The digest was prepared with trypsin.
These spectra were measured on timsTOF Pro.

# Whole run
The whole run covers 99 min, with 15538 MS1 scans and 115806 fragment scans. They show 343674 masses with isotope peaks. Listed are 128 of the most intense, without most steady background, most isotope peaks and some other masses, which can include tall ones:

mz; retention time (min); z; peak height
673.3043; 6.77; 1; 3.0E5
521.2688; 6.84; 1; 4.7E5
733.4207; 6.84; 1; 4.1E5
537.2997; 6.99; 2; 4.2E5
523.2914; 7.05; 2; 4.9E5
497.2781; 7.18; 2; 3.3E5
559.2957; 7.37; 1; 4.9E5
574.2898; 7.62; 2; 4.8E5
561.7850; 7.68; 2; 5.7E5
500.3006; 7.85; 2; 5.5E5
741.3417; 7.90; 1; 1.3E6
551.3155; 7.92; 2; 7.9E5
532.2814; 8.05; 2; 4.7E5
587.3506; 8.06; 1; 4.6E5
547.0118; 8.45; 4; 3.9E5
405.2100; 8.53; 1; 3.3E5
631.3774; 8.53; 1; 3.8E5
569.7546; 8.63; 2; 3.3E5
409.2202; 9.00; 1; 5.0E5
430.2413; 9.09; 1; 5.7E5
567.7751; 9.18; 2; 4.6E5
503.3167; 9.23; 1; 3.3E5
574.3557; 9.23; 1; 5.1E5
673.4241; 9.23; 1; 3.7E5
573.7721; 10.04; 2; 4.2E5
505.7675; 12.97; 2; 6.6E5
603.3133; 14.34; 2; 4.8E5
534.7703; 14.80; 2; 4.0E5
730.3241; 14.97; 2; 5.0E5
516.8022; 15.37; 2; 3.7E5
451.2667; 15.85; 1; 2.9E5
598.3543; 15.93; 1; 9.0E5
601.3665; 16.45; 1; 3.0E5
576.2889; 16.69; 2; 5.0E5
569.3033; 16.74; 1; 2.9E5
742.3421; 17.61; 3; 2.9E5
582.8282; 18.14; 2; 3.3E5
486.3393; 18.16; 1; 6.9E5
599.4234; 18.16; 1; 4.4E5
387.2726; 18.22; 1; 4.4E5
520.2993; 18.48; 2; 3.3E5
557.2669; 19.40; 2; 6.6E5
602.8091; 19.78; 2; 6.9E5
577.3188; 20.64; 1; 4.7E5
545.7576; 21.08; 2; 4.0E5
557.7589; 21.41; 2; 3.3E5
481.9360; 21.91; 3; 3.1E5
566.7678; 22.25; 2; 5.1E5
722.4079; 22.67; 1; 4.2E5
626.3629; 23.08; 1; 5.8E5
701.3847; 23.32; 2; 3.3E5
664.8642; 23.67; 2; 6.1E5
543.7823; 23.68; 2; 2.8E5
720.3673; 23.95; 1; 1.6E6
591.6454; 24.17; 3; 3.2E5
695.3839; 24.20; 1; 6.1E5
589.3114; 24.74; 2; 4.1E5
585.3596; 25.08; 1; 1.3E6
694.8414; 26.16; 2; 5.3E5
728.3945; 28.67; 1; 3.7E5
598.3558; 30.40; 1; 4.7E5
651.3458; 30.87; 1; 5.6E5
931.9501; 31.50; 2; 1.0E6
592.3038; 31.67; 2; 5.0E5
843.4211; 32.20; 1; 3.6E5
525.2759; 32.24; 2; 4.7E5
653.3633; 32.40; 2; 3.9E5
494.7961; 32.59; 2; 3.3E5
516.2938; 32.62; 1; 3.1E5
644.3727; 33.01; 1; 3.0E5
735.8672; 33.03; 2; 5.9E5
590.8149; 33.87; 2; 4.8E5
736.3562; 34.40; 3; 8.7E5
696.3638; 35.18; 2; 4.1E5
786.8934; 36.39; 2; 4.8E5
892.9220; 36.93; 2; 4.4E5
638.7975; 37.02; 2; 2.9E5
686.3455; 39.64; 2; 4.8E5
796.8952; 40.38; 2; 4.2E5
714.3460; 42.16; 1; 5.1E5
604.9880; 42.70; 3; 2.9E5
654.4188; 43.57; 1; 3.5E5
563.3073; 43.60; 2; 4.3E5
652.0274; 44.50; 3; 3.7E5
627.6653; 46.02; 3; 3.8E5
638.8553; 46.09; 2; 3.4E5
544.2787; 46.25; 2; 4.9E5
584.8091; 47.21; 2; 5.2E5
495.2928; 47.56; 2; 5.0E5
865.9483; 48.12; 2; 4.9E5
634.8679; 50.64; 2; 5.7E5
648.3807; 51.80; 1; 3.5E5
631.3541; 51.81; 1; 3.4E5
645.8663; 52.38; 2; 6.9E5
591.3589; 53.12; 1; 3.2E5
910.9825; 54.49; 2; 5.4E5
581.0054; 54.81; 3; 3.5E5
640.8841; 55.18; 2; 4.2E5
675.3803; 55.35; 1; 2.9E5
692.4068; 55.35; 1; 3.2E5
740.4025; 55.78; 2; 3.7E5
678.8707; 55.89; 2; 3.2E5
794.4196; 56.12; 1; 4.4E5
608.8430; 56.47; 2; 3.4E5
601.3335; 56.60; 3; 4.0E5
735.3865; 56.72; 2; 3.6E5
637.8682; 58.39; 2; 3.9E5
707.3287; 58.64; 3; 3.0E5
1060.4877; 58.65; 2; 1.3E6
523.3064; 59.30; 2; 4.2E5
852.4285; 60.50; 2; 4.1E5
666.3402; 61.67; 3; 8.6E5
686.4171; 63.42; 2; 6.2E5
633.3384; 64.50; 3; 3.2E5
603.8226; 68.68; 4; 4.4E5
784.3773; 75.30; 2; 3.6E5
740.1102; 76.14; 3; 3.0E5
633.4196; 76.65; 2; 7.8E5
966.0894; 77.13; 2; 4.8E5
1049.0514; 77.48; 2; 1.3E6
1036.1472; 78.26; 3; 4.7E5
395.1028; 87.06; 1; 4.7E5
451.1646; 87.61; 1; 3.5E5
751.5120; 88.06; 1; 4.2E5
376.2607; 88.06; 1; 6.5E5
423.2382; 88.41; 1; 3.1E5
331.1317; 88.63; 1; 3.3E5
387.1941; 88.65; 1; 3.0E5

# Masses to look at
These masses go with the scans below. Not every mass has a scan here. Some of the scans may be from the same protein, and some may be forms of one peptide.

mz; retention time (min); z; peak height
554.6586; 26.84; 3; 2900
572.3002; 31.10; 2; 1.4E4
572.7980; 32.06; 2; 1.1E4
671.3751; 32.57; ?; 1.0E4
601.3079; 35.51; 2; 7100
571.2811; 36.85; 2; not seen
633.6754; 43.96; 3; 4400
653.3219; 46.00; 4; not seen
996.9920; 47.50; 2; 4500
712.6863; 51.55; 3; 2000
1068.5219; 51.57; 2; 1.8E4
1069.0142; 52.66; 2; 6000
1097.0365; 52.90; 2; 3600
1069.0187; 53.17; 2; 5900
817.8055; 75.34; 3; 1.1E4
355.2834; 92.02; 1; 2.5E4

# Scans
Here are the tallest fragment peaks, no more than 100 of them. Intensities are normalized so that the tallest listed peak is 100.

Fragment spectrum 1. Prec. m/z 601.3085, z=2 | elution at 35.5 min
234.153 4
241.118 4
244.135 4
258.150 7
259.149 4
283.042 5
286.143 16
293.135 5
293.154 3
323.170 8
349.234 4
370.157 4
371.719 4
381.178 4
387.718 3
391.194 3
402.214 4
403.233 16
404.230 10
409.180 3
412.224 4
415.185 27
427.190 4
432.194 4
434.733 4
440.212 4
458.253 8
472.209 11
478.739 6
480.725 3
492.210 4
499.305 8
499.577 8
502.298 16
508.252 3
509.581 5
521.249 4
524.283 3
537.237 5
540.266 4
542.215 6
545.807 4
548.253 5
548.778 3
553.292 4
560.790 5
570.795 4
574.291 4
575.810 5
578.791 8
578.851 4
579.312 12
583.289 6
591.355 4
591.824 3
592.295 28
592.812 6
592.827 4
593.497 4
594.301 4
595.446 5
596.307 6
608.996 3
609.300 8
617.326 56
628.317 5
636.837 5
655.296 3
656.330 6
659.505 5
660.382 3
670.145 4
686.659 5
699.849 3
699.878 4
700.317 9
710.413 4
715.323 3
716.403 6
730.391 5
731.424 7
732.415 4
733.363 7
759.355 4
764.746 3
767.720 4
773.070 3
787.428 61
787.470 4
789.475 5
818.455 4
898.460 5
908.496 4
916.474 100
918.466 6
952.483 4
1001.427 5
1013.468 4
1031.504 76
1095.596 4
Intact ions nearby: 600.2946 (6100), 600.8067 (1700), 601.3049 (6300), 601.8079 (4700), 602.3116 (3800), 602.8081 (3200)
Annotated peaks: {"y3+ +VER": 403.233, "y4+ +V": 502.298, "y5+ +D": 617.326, "y7+ +GI": 787.428, "y8+ +E": 916.474, "y9+ +D": 1031.504, "b2+ +(cam)-ID": 286.143, "b3+ +E": 415.185, "b4+ +G": 472.209, "b6+ +ID": 700.317, "b8+ +VV": 898.460, "a2+": 258.150, "p-H2O++": 592.295}
Potential peptides:
* (cam)-IDEGIDVVER - good, 85%
* another sequence or form - speculative, 15%

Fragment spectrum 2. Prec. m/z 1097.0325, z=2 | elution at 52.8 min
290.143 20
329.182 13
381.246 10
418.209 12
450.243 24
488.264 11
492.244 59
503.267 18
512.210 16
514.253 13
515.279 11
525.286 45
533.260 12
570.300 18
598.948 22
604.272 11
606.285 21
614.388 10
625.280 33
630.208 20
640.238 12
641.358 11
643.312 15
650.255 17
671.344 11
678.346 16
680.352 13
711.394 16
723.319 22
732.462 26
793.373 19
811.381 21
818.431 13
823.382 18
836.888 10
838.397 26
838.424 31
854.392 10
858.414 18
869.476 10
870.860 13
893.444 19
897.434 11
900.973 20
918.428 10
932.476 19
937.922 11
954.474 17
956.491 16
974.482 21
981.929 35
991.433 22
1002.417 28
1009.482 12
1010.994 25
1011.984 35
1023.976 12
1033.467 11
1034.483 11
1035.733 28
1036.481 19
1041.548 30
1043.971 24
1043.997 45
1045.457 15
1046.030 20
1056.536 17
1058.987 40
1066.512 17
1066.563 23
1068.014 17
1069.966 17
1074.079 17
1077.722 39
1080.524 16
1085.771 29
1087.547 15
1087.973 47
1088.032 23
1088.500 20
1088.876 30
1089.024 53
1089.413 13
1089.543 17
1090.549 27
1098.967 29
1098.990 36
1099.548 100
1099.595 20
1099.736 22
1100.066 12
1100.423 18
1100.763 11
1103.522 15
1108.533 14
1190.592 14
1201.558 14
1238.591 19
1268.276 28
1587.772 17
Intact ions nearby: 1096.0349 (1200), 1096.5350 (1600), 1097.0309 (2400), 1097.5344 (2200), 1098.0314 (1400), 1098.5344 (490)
Annotated peaks: {"y5+": 678.346, "y6+ +D": 793.373, "y14+": 1587.772, "y18++": 1011.984, "b3+ +(cam)-IGT": 329.182, "b4+ +Y": 492.244, "b5+ +N": 606.285, "b8+ +PNT": 918.428, "p-H2O++": 1088.032, "p-NH3++": 1088.500}
Potential peptides:
* (cam)-IGTYNPNTNPATVDLNFER - tentative, 40%
* another sequence or form - tentative, 60%

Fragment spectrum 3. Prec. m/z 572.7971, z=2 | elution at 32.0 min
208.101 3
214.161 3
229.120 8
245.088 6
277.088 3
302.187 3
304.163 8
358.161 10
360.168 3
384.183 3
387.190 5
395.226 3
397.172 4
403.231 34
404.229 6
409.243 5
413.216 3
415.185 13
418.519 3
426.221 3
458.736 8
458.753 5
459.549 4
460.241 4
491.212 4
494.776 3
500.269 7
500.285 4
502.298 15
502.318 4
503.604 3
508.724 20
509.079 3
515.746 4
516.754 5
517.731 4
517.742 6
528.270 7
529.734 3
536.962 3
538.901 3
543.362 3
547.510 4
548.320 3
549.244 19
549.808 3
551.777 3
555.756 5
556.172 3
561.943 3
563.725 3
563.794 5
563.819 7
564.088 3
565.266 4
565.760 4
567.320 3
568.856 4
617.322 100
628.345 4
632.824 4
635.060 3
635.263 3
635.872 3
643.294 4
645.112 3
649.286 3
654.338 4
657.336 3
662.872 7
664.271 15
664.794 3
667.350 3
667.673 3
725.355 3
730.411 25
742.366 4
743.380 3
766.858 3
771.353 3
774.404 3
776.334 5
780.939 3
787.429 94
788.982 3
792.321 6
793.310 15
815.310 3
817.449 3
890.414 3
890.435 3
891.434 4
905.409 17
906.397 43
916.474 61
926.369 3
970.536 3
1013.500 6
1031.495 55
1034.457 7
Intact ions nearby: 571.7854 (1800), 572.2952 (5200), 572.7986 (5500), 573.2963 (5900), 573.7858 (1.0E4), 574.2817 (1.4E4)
Relative to scan 1, this peptide measures about 57.02 Da lighter. The peaks in common include scan 1's y3+, y4+, y5+, y7+, y8+ and y9+. Moved by the same mass: that scan's b2+ to 229.120, b3+ to 358.161, b4+ to 415.185, b6+ to 643.294.
Annotated peaks: {"y2+ +ER": 304.163, "y3+ +V": 403.231, "y4+ +V": 502.298, "y5+ +D": 617.322, "y6+ +I": 730.411, "y7+ +G": 787.429, "y8+ +E": 916.474, "y8++": 458.736, "y9+ +D": 1031.495, "b2+ +ID": 229.120, "b3+ +E": 358.161, "b4+ +G": 415.185, "b5+ +I": 528.270, "b6+ +D": 643.294, "b7+ +V": 742.366, "y9-H2O+": 1013.500, "b4-H2O+": 397.172, "a4+": 387.190, "a5+": 500.269, "p-H2O++": 563.794}
Potential peptides:
* IDEGIDVVER - firm, 99%

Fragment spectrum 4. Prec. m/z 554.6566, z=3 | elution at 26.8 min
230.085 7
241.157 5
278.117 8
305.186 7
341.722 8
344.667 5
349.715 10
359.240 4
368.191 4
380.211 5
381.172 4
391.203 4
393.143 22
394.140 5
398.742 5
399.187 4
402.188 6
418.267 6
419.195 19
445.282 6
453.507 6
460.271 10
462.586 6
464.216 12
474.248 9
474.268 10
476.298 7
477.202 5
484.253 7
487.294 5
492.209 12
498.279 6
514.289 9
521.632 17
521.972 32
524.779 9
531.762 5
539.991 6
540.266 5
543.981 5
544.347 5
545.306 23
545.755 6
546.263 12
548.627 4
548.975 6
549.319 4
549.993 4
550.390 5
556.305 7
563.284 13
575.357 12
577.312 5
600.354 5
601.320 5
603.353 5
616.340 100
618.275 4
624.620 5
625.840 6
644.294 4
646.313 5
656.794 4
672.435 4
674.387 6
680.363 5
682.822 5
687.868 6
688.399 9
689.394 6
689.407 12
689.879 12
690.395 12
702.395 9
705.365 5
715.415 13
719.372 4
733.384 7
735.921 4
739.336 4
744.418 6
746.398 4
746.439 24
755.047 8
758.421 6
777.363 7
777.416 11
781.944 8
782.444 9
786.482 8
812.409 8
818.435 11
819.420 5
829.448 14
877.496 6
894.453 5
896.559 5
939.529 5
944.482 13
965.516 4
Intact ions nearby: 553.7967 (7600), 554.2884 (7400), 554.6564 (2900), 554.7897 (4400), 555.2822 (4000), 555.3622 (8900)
Annotated peaks: {"y4+": 445.282, "y5+ +V": 544.347, "y6+ +K": 672.435, "y7+ +N": 786.482, "y11++": 625.840, "y12++ +K": 689.879, "y13++ +L": 746.439, "y14++ +A": 781.944, "y14+++": 521.632, "b5+": 575.357, "b6+ +D": 690.395, "b7+ +S": 777.416, "b14++": 758.421, "b7-H2O++": 380.211, "b11-H2O++": 600.354, "p-NH3+++": 548.975, "y14++ isotope": 782.444}
Potential peptides:
* VALKYDSVNKVNAIK - good, 90%

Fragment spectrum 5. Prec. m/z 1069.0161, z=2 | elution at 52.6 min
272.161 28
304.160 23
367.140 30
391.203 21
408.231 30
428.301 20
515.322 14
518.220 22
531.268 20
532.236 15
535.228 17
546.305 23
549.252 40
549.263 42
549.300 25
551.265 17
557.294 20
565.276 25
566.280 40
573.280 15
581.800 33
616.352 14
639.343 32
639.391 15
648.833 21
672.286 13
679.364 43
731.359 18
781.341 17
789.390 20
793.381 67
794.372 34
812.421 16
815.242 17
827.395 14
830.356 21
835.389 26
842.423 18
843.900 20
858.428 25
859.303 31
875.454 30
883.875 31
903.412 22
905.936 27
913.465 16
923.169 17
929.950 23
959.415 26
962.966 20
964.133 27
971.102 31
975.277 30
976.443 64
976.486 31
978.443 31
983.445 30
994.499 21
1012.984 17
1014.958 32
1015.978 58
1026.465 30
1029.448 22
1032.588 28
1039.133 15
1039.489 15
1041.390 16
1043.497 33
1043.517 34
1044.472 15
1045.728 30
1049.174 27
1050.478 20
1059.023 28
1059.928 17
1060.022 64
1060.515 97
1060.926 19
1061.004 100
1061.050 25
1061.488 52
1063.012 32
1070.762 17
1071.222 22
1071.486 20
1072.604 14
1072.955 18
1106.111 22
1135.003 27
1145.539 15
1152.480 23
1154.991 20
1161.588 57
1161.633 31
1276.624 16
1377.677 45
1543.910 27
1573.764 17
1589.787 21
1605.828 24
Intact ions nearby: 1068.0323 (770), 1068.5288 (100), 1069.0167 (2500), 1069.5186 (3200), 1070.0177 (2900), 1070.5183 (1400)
Annotated peaks: {"y2+ +ER": 304.160, "y4+ +NF": 565.276, "y6+ +DL": 793.381, "y10+": 1161.588, "y11+ +N(deam)": 1276.624, "y12+ +T": 1377.677, "b3+ +IGT": 272.161, "b5+ +YN": 549.263, "b9+": 976.443, "y8-NH3+": 976.486, "b5-NH3+": 532.236, "b9-NH3+": 959.415, "p-H2O++": 1060.022, "p-NH3++": 1060.515}
Potential peptides:
* IGTYNPNTN(deam)PATVDLNFER - fair, 80%
* another sequence or form - speculative, 20%

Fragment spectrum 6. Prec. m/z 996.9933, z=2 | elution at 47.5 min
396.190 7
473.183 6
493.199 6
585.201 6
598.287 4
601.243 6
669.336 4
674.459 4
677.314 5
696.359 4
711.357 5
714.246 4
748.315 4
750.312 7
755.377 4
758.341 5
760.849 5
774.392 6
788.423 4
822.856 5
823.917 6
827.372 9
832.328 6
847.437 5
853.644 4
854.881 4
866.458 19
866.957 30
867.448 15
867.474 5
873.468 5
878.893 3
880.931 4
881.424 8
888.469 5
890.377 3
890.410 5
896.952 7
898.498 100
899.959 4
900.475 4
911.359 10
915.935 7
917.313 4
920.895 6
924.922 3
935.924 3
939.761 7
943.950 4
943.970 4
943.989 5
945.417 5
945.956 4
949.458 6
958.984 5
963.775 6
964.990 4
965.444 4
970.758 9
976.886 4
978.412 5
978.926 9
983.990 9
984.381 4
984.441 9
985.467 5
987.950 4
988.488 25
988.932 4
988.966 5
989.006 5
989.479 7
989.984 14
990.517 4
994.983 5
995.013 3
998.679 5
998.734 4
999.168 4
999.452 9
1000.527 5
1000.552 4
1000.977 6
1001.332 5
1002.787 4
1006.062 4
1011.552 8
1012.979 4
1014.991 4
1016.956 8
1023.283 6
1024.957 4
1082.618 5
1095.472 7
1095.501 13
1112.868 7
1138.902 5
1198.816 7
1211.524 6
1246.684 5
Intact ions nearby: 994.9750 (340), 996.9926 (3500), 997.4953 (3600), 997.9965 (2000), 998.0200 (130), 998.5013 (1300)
Annotated peaks: none made
Potential peptides: no confident match

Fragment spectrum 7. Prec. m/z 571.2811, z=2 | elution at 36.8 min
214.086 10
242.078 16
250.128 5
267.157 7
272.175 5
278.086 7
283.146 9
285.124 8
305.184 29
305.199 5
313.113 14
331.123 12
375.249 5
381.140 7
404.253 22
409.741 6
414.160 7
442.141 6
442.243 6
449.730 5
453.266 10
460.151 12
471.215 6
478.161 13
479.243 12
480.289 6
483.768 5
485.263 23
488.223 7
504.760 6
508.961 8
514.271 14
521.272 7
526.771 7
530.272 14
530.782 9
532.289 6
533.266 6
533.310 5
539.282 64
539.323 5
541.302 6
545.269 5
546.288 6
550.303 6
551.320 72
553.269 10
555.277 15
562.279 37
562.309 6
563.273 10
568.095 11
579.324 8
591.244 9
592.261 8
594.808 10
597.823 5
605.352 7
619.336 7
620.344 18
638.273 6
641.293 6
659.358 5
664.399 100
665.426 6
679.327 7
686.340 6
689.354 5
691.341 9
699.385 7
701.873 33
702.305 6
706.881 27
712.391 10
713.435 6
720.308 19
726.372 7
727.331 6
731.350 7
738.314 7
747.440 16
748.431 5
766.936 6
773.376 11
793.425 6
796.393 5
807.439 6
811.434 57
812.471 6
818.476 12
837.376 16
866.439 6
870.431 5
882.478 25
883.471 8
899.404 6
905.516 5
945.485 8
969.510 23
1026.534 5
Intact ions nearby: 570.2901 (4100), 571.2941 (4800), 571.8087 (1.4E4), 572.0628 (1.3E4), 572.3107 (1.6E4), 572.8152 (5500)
Annotated peaks: {"y3+ +SAK": 305.184, "y4+ +V": 404.253, "y5+ +F": 551.320, "y6+ +L": 664.399, "y7+ +M(ox)": 811.434, "y8+ +A": 882.478, "y9+ +S": 969.510, "y9++": 485.263, "y10+ +G": 1026.534, "b4+": 331.123, "b5+ +M(ox)": 478.161, "b6+ +L": 591.244, "b7+ +F": 738.314, "b8+ +V": 837.376, "y5-H2O+": 533.310, "y5-H2O++": 267.157, "y7-CH4SO+": 747.440, "y7-H2O+": 793.425, "y8-CH4SO+": 818.476, "y9-CH4SO+": 905.516, "y10-H2O++": 504.760, "b3-H2O+": 242.078, "b4-H2O+": 313.113, "b5-CH4SO+": 414.160, "b5-H2O+": 460.151, "b7-H2O+": 720.308, "p-CH4SO++": 539.282, "p-H2O++": 562.279}
Potential peptides:
* N(deam)GSAM(ox)LFVSAK - firm, 99%

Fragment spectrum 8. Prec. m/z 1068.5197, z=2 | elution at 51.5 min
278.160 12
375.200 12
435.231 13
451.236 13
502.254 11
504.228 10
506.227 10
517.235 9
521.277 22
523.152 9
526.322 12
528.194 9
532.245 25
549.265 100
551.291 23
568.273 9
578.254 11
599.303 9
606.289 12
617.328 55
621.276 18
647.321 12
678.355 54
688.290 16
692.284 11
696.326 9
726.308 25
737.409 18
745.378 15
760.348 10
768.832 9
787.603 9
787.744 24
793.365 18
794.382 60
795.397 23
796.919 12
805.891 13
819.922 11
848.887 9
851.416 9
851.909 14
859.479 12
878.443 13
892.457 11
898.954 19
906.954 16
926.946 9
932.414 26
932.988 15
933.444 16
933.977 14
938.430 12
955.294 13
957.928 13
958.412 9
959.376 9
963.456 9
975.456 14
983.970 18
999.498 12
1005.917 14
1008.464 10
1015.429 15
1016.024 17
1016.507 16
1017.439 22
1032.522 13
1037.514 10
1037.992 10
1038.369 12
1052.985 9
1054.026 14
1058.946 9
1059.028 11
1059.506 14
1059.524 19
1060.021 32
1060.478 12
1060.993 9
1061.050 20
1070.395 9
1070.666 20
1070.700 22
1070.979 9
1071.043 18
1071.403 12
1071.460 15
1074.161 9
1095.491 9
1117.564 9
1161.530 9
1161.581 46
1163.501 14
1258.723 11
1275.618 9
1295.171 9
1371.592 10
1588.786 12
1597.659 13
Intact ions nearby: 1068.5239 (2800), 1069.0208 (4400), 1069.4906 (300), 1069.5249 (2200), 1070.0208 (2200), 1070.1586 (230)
Annotated peaks: {"y3+ +FER": 451.236, "y5+ +LN": 678.355, "y7+ +VD": 892.457, "y10+ +PAT": 1161.581, "y11+ +N": 1275.618, "y14++ +PNT": 794.382, "y15++ +N": 851.416, "b4+": 435.231, "b5+ +N": 549.265, "b7+ +PN": 760.348, "b9+ +TN": 975.456, "b5-NH3+": 532.245, "b9-NH3+": 958.412, "p-H2O++": 1059.524, "p-NH3++": 1060.021, "internal LNF": 375.200}
Potential peptides:
* IGTYNPNTNPATVDLNFER - good, 90%

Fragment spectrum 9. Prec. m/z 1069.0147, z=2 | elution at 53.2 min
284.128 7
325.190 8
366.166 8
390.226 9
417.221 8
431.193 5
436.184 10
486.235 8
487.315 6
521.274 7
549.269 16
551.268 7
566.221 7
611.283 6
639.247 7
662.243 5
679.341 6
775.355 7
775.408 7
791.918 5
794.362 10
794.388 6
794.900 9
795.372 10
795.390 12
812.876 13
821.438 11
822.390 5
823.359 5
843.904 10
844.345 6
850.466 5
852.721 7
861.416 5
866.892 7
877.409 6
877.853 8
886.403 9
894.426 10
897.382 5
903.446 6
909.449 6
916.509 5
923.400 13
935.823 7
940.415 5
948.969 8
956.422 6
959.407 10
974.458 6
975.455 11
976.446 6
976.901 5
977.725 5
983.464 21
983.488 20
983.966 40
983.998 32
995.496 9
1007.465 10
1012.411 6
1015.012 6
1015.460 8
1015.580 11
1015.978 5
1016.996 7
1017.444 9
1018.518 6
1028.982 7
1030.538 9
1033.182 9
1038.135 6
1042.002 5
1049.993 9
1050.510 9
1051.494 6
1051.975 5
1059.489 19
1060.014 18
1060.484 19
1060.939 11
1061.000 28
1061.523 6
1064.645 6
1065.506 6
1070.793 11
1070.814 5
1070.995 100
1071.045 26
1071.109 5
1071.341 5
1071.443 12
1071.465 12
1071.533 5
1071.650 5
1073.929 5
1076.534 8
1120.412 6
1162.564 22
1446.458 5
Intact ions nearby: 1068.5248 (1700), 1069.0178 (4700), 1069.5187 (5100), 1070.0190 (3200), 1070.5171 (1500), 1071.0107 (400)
Against scan 8, this peptide measures about 0.99 Da heavier. The peaks in common include scan 8's b5+ and b9+. Shifted by that mass: scan 8's y5+ to 679.341, y10+ to 1162.564.
Annotated peaks: {"y5+": 679.341, "y6+ +D": 794.362, "y9+ +ATV": 1065.506, "y10+ +P": 1162.564, "y17++": 983.966, "b5+": 549.269, "b8+ +PNT": 861.416, "b9+ +N": 975.455, "b4-H2O+": 417.221, "a5+": 521.274, "p-H2O++": 1060.014, "p-NH3++": 1060.484}
Potential peptides:
* IGTYNPNTNPATVDLN(deam)FER - tentative, 50%
* another sequence or form - tentative, 50%

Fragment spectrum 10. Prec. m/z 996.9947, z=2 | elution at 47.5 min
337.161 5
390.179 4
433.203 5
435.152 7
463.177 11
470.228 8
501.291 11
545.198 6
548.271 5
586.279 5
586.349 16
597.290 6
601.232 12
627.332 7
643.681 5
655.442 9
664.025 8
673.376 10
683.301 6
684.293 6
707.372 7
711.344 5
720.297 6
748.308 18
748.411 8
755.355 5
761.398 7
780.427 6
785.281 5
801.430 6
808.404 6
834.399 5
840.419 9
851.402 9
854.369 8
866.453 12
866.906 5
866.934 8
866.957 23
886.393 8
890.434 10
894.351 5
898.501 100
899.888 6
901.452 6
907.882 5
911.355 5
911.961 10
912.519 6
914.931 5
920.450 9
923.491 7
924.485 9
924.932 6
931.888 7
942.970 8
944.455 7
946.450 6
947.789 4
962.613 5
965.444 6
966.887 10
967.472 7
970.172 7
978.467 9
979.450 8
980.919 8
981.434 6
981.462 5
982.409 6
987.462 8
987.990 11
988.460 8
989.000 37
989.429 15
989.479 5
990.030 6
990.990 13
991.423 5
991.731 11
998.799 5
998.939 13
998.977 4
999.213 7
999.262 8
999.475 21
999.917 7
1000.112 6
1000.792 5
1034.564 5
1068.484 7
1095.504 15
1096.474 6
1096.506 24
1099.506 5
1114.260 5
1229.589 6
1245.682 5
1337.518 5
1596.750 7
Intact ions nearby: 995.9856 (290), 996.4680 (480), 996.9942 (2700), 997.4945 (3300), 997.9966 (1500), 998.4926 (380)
Annotated peaks: none made
Potential peptides: no peptide assigned

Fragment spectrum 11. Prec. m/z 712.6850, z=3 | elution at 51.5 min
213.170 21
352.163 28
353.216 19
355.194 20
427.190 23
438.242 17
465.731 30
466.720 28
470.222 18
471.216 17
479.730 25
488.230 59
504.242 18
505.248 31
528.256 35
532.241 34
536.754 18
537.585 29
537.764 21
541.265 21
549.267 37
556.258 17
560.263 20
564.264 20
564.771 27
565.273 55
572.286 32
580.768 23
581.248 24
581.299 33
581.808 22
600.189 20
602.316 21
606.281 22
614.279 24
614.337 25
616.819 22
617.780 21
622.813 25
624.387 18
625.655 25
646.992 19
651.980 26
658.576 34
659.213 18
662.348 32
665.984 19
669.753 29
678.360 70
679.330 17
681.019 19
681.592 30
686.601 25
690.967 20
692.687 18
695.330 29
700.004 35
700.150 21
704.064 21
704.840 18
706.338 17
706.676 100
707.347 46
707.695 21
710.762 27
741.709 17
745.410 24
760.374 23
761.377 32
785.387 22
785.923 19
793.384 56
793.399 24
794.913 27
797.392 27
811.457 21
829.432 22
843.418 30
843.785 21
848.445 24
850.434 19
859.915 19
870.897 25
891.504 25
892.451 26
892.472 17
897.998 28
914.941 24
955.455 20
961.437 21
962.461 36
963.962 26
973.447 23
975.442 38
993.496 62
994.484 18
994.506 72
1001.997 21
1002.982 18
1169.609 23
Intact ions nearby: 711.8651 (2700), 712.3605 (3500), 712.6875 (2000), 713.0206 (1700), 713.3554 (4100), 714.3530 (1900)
The same neutral mass as scan 8, in a different charge state and at about the same time. Shared peaks include that scan's b5+, y5+ and y7+.
Annotated peaks: {"y4+": 565.273, "y5+ +L": 678.360, "y6+ +D": 793.384, "y7+ +V": 892.451, "y8+ +T": 993.496, "y10++ +PA": 581.299, "b5+": 549.267, "y14-H2O++": 785.387, "y18-H2O++": 1002.982, "b5-NH3+": 532.241, "p-H2O+++": 706.676, "internal LNFE": 504.242, "y8+ isotope": 994.506}
Potential peptides:
* IGTYNPNTNPATVDLNFER - good, 90%

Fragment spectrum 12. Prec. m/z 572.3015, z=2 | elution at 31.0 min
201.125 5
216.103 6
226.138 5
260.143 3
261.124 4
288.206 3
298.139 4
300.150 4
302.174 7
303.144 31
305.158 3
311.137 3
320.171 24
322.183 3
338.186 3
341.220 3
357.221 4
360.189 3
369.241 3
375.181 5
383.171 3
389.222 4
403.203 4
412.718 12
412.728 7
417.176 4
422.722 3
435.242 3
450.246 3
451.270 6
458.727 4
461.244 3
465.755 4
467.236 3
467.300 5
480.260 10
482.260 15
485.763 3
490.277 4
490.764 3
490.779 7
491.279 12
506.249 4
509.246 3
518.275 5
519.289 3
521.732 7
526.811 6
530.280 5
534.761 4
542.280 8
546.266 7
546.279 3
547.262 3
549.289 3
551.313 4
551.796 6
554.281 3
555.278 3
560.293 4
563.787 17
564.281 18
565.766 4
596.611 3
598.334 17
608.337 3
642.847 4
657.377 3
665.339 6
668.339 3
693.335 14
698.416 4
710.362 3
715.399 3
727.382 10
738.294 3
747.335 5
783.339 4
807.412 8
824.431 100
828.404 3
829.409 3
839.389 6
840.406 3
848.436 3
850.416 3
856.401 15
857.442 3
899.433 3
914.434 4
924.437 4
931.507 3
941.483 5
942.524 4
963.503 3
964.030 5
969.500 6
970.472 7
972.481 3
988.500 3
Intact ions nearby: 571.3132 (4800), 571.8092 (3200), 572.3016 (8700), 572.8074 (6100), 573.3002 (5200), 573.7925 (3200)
Annotated peaks: {"y2+ +LR": 288.206, "y3+ +Y": 451.270, "y4+ +F": 598.334, "y5+ +Q(deam)": 727.382, "y6+ +P": 824.431, "y6++": 412.718, "y7++ +R": 490.764, "b2+ +YR": 320.171, "b4+ +PQ(deam)": 546.266, "b5+ +F": 693.335, "b6+ +Y": 856.401, "y5-NH3+": 710.362, "y6-NH3+": 807.412, "y7-NH3+": 963.503, "y7-NH3++": 482.260, "b2-NH3+": 303.144, "a4+": 518.275, "a5+": 665.339, "a6+": 828.404, "p-NH3++": 563.787, "internal FY": 311.137, "a6+ isotope": 829.409}
Potential peptides:
* YRPQ(deam)FYLR - firm, 99%

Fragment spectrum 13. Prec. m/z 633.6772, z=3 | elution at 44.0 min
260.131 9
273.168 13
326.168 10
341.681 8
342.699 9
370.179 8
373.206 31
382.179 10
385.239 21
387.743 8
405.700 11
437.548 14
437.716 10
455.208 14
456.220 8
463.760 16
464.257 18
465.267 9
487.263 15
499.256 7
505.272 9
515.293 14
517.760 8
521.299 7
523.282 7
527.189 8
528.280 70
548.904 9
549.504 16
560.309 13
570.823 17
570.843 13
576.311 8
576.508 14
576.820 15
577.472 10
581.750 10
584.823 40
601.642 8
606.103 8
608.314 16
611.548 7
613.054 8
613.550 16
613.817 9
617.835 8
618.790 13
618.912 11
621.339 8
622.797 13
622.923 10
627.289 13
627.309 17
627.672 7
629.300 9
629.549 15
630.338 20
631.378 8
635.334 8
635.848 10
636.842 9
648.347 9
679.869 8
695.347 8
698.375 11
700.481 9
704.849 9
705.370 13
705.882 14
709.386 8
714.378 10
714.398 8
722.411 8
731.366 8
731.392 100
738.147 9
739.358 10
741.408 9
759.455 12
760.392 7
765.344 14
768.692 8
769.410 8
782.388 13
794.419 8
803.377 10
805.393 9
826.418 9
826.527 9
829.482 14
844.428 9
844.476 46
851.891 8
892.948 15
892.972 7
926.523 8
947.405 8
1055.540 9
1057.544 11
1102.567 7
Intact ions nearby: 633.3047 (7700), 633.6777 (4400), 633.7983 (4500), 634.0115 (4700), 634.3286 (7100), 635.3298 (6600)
Annotated peaks: {"y3+ +PEK": 373.206, "y6+ +ASV": 630.338, "y7+ +T": 731.392, "y8+ +I": 844.476, "y9++ +E": 487.263, "y10+ +E": 1102.567, "b8+": 926.523, "b8++": 463.760, "b9+ +E": 1055.540, "b9++": 528.280, "b10++ +I": 584.823, "b11++ +T": 635.334, "b13++ +AS": 714.378, "y13-H2O++": 695.347, "b10-NH3++": 576.311, "b13-H2O++": 705.370, "p-H2O+++": 627.672, "internal VPE": 326.168}
Potential peptides:
* HKIIGTFEEITASVPEK - good, 90%

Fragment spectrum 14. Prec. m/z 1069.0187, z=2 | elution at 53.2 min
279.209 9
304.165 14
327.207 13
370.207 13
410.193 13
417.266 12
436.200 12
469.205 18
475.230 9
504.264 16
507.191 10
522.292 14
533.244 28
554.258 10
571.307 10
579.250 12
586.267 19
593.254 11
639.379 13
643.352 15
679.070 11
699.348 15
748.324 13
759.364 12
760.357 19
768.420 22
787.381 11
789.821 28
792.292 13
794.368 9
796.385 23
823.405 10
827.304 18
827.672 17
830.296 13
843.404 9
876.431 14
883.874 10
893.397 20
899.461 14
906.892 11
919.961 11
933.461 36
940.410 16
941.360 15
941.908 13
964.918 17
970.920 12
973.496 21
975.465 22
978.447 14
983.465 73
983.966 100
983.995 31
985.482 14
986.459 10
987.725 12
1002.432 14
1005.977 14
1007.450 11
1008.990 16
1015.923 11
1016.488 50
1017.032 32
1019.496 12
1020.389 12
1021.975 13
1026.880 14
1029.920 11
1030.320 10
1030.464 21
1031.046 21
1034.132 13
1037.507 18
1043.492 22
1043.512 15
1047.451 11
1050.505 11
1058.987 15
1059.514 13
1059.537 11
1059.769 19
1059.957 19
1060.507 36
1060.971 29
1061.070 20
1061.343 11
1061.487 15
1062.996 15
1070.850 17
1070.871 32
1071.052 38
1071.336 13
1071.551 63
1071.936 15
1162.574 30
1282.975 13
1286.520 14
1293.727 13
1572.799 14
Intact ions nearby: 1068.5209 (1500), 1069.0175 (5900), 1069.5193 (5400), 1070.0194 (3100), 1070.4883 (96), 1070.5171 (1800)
Annotated peaks: none made
Potential peptides: not identified

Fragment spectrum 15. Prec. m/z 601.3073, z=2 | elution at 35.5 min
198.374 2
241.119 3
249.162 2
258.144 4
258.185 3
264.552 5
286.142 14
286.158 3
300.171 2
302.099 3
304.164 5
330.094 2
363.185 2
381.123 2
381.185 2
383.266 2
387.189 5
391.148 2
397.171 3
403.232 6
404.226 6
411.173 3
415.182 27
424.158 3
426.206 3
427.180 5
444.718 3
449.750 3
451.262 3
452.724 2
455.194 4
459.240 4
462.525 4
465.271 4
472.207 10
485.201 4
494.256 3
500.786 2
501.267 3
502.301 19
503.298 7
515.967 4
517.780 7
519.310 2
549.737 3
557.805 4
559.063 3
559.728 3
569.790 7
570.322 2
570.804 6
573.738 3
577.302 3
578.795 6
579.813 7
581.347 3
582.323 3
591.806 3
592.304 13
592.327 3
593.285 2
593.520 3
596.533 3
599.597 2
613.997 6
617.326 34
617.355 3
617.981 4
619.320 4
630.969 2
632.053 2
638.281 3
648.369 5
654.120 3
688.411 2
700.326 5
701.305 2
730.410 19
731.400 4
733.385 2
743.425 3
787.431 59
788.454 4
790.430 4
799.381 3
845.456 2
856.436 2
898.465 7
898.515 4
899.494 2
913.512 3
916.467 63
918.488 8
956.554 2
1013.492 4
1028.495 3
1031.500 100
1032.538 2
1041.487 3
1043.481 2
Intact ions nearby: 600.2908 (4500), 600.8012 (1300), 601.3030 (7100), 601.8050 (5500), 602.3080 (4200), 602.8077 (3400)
The same precursor as scan 1 and at about the same time. Shared peaks include that scan's b6+, b8+, y3+, y4+, y5+, y7+, y8+ and y9+.
Annotated peaks: {"y2+ +ER": 304.164, "y3+ +V": 403.232, "y4+ +V": 502.301, "y5+ +D": 617.326, "y6+ +I": 730.410, "y7+ +G": 787.431, "y8+ +E": 916.467, "y9+ +D": 1031.500, "b2+ +(cam)-ID": 286.142, "b3+ +E": 415.182, "b4+ +G": 472.207, "b6+ +ID": 700.326, "b7+ +V": 799.381, "b8+ +V": 898.465, "y9-H2O+": 1013.492, "b3-H2O+": 397.171, "a2+": 258.144, "a3+": 387.189, "p-H2O++": 592.304, "internal DEG": 302.099}
Potential peptides:
* (cam)-IDEGIDVVER - good, 85%
* another sequence or form - speculative, 15%

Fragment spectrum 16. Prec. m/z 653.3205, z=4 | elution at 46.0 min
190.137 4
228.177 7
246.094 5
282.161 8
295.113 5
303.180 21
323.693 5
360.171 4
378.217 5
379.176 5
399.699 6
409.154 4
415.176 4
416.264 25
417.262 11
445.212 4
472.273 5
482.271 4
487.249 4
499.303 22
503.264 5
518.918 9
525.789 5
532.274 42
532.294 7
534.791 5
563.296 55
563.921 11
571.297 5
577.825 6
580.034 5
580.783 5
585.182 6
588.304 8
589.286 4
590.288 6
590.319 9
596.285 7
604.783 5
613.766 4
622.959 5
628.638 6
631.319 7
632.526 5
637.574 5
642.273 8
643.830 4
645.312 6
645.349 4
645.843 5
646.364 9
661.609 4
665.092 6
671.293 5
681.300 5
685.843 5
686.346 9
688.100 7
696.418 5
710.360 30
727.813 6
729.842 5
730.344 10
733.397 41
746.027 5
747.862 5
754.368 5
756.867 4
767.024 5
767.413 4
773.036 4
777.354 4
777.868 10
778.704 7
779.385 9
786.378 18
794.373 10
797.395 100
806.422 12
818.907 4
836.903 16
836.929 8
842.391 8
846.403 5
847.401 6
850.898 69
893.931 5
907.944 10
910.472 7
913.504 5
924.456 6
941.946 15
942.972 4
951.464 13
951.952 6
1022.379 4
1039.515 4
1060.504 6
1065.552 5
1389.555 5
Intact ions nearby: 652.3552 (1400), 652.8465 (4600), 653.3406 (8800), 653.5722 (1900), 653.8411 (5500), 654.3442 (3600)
Annotated peaks: {"y3+ +AGR": 303.180, "y4+ +L": 416.264, "y5+ +M(ox)": 563.296, "y6+ +F": 710.360, "y7+ +S": 797.395, "y8+ +I": 910.472, "y9+ +E": 1039.515, "y20+++": 767.024, "b5+": 590.319, "b12++": 685.843, "b14++ +SN": 786.378, "b15++ +E": 850.898, "y6-CH4SO+": 646.364, "y7-CH4SO+": 733.397, "y7-H2O+": 779.385, "b14-NH3++": 777.868, "b15-NH3++": 842.391, "b17-H2O++": 941.946, "internal PVDSNE": 642.273}
Potential peptides:
* VIVYDGKM(ox)HPVDSNEISFM(ox)LAGR - good, 90%

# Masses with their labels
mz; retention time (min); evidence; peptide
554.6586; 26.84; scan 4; VALKYDSVNKVNAIK
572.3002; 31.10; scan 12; YRPQ(deam)FYLR
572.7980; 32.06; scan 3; IDEGIDVVER
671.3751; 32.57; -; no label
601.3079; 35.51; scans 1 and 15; (cam)-IDEGIDVVER
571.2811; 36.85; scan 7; N(deam)GSAM(ox)LFVSAK
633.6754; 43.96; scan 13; HKIIGTFEEITASVPEK
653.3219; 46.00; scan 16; VIVYDGKM(ox)HPVDSNEISFM(ox)LAGR
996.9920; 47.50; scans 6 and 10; no label
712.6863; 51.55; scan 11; IGTYNPNTNPATVDLNFER
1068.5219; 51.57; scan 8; IGTYNPNTNPATVDLNFER
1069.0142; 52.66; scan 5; IGTYNPNTN(deam)PATVDLNFER (uncertain)
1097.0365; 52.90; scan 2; (cam)-IGTYNPNTNPATVDLNFER (only a guess)
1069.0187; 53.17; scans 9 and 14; IGTYNPNTNPATVDLN(deam)FER (uncertain)
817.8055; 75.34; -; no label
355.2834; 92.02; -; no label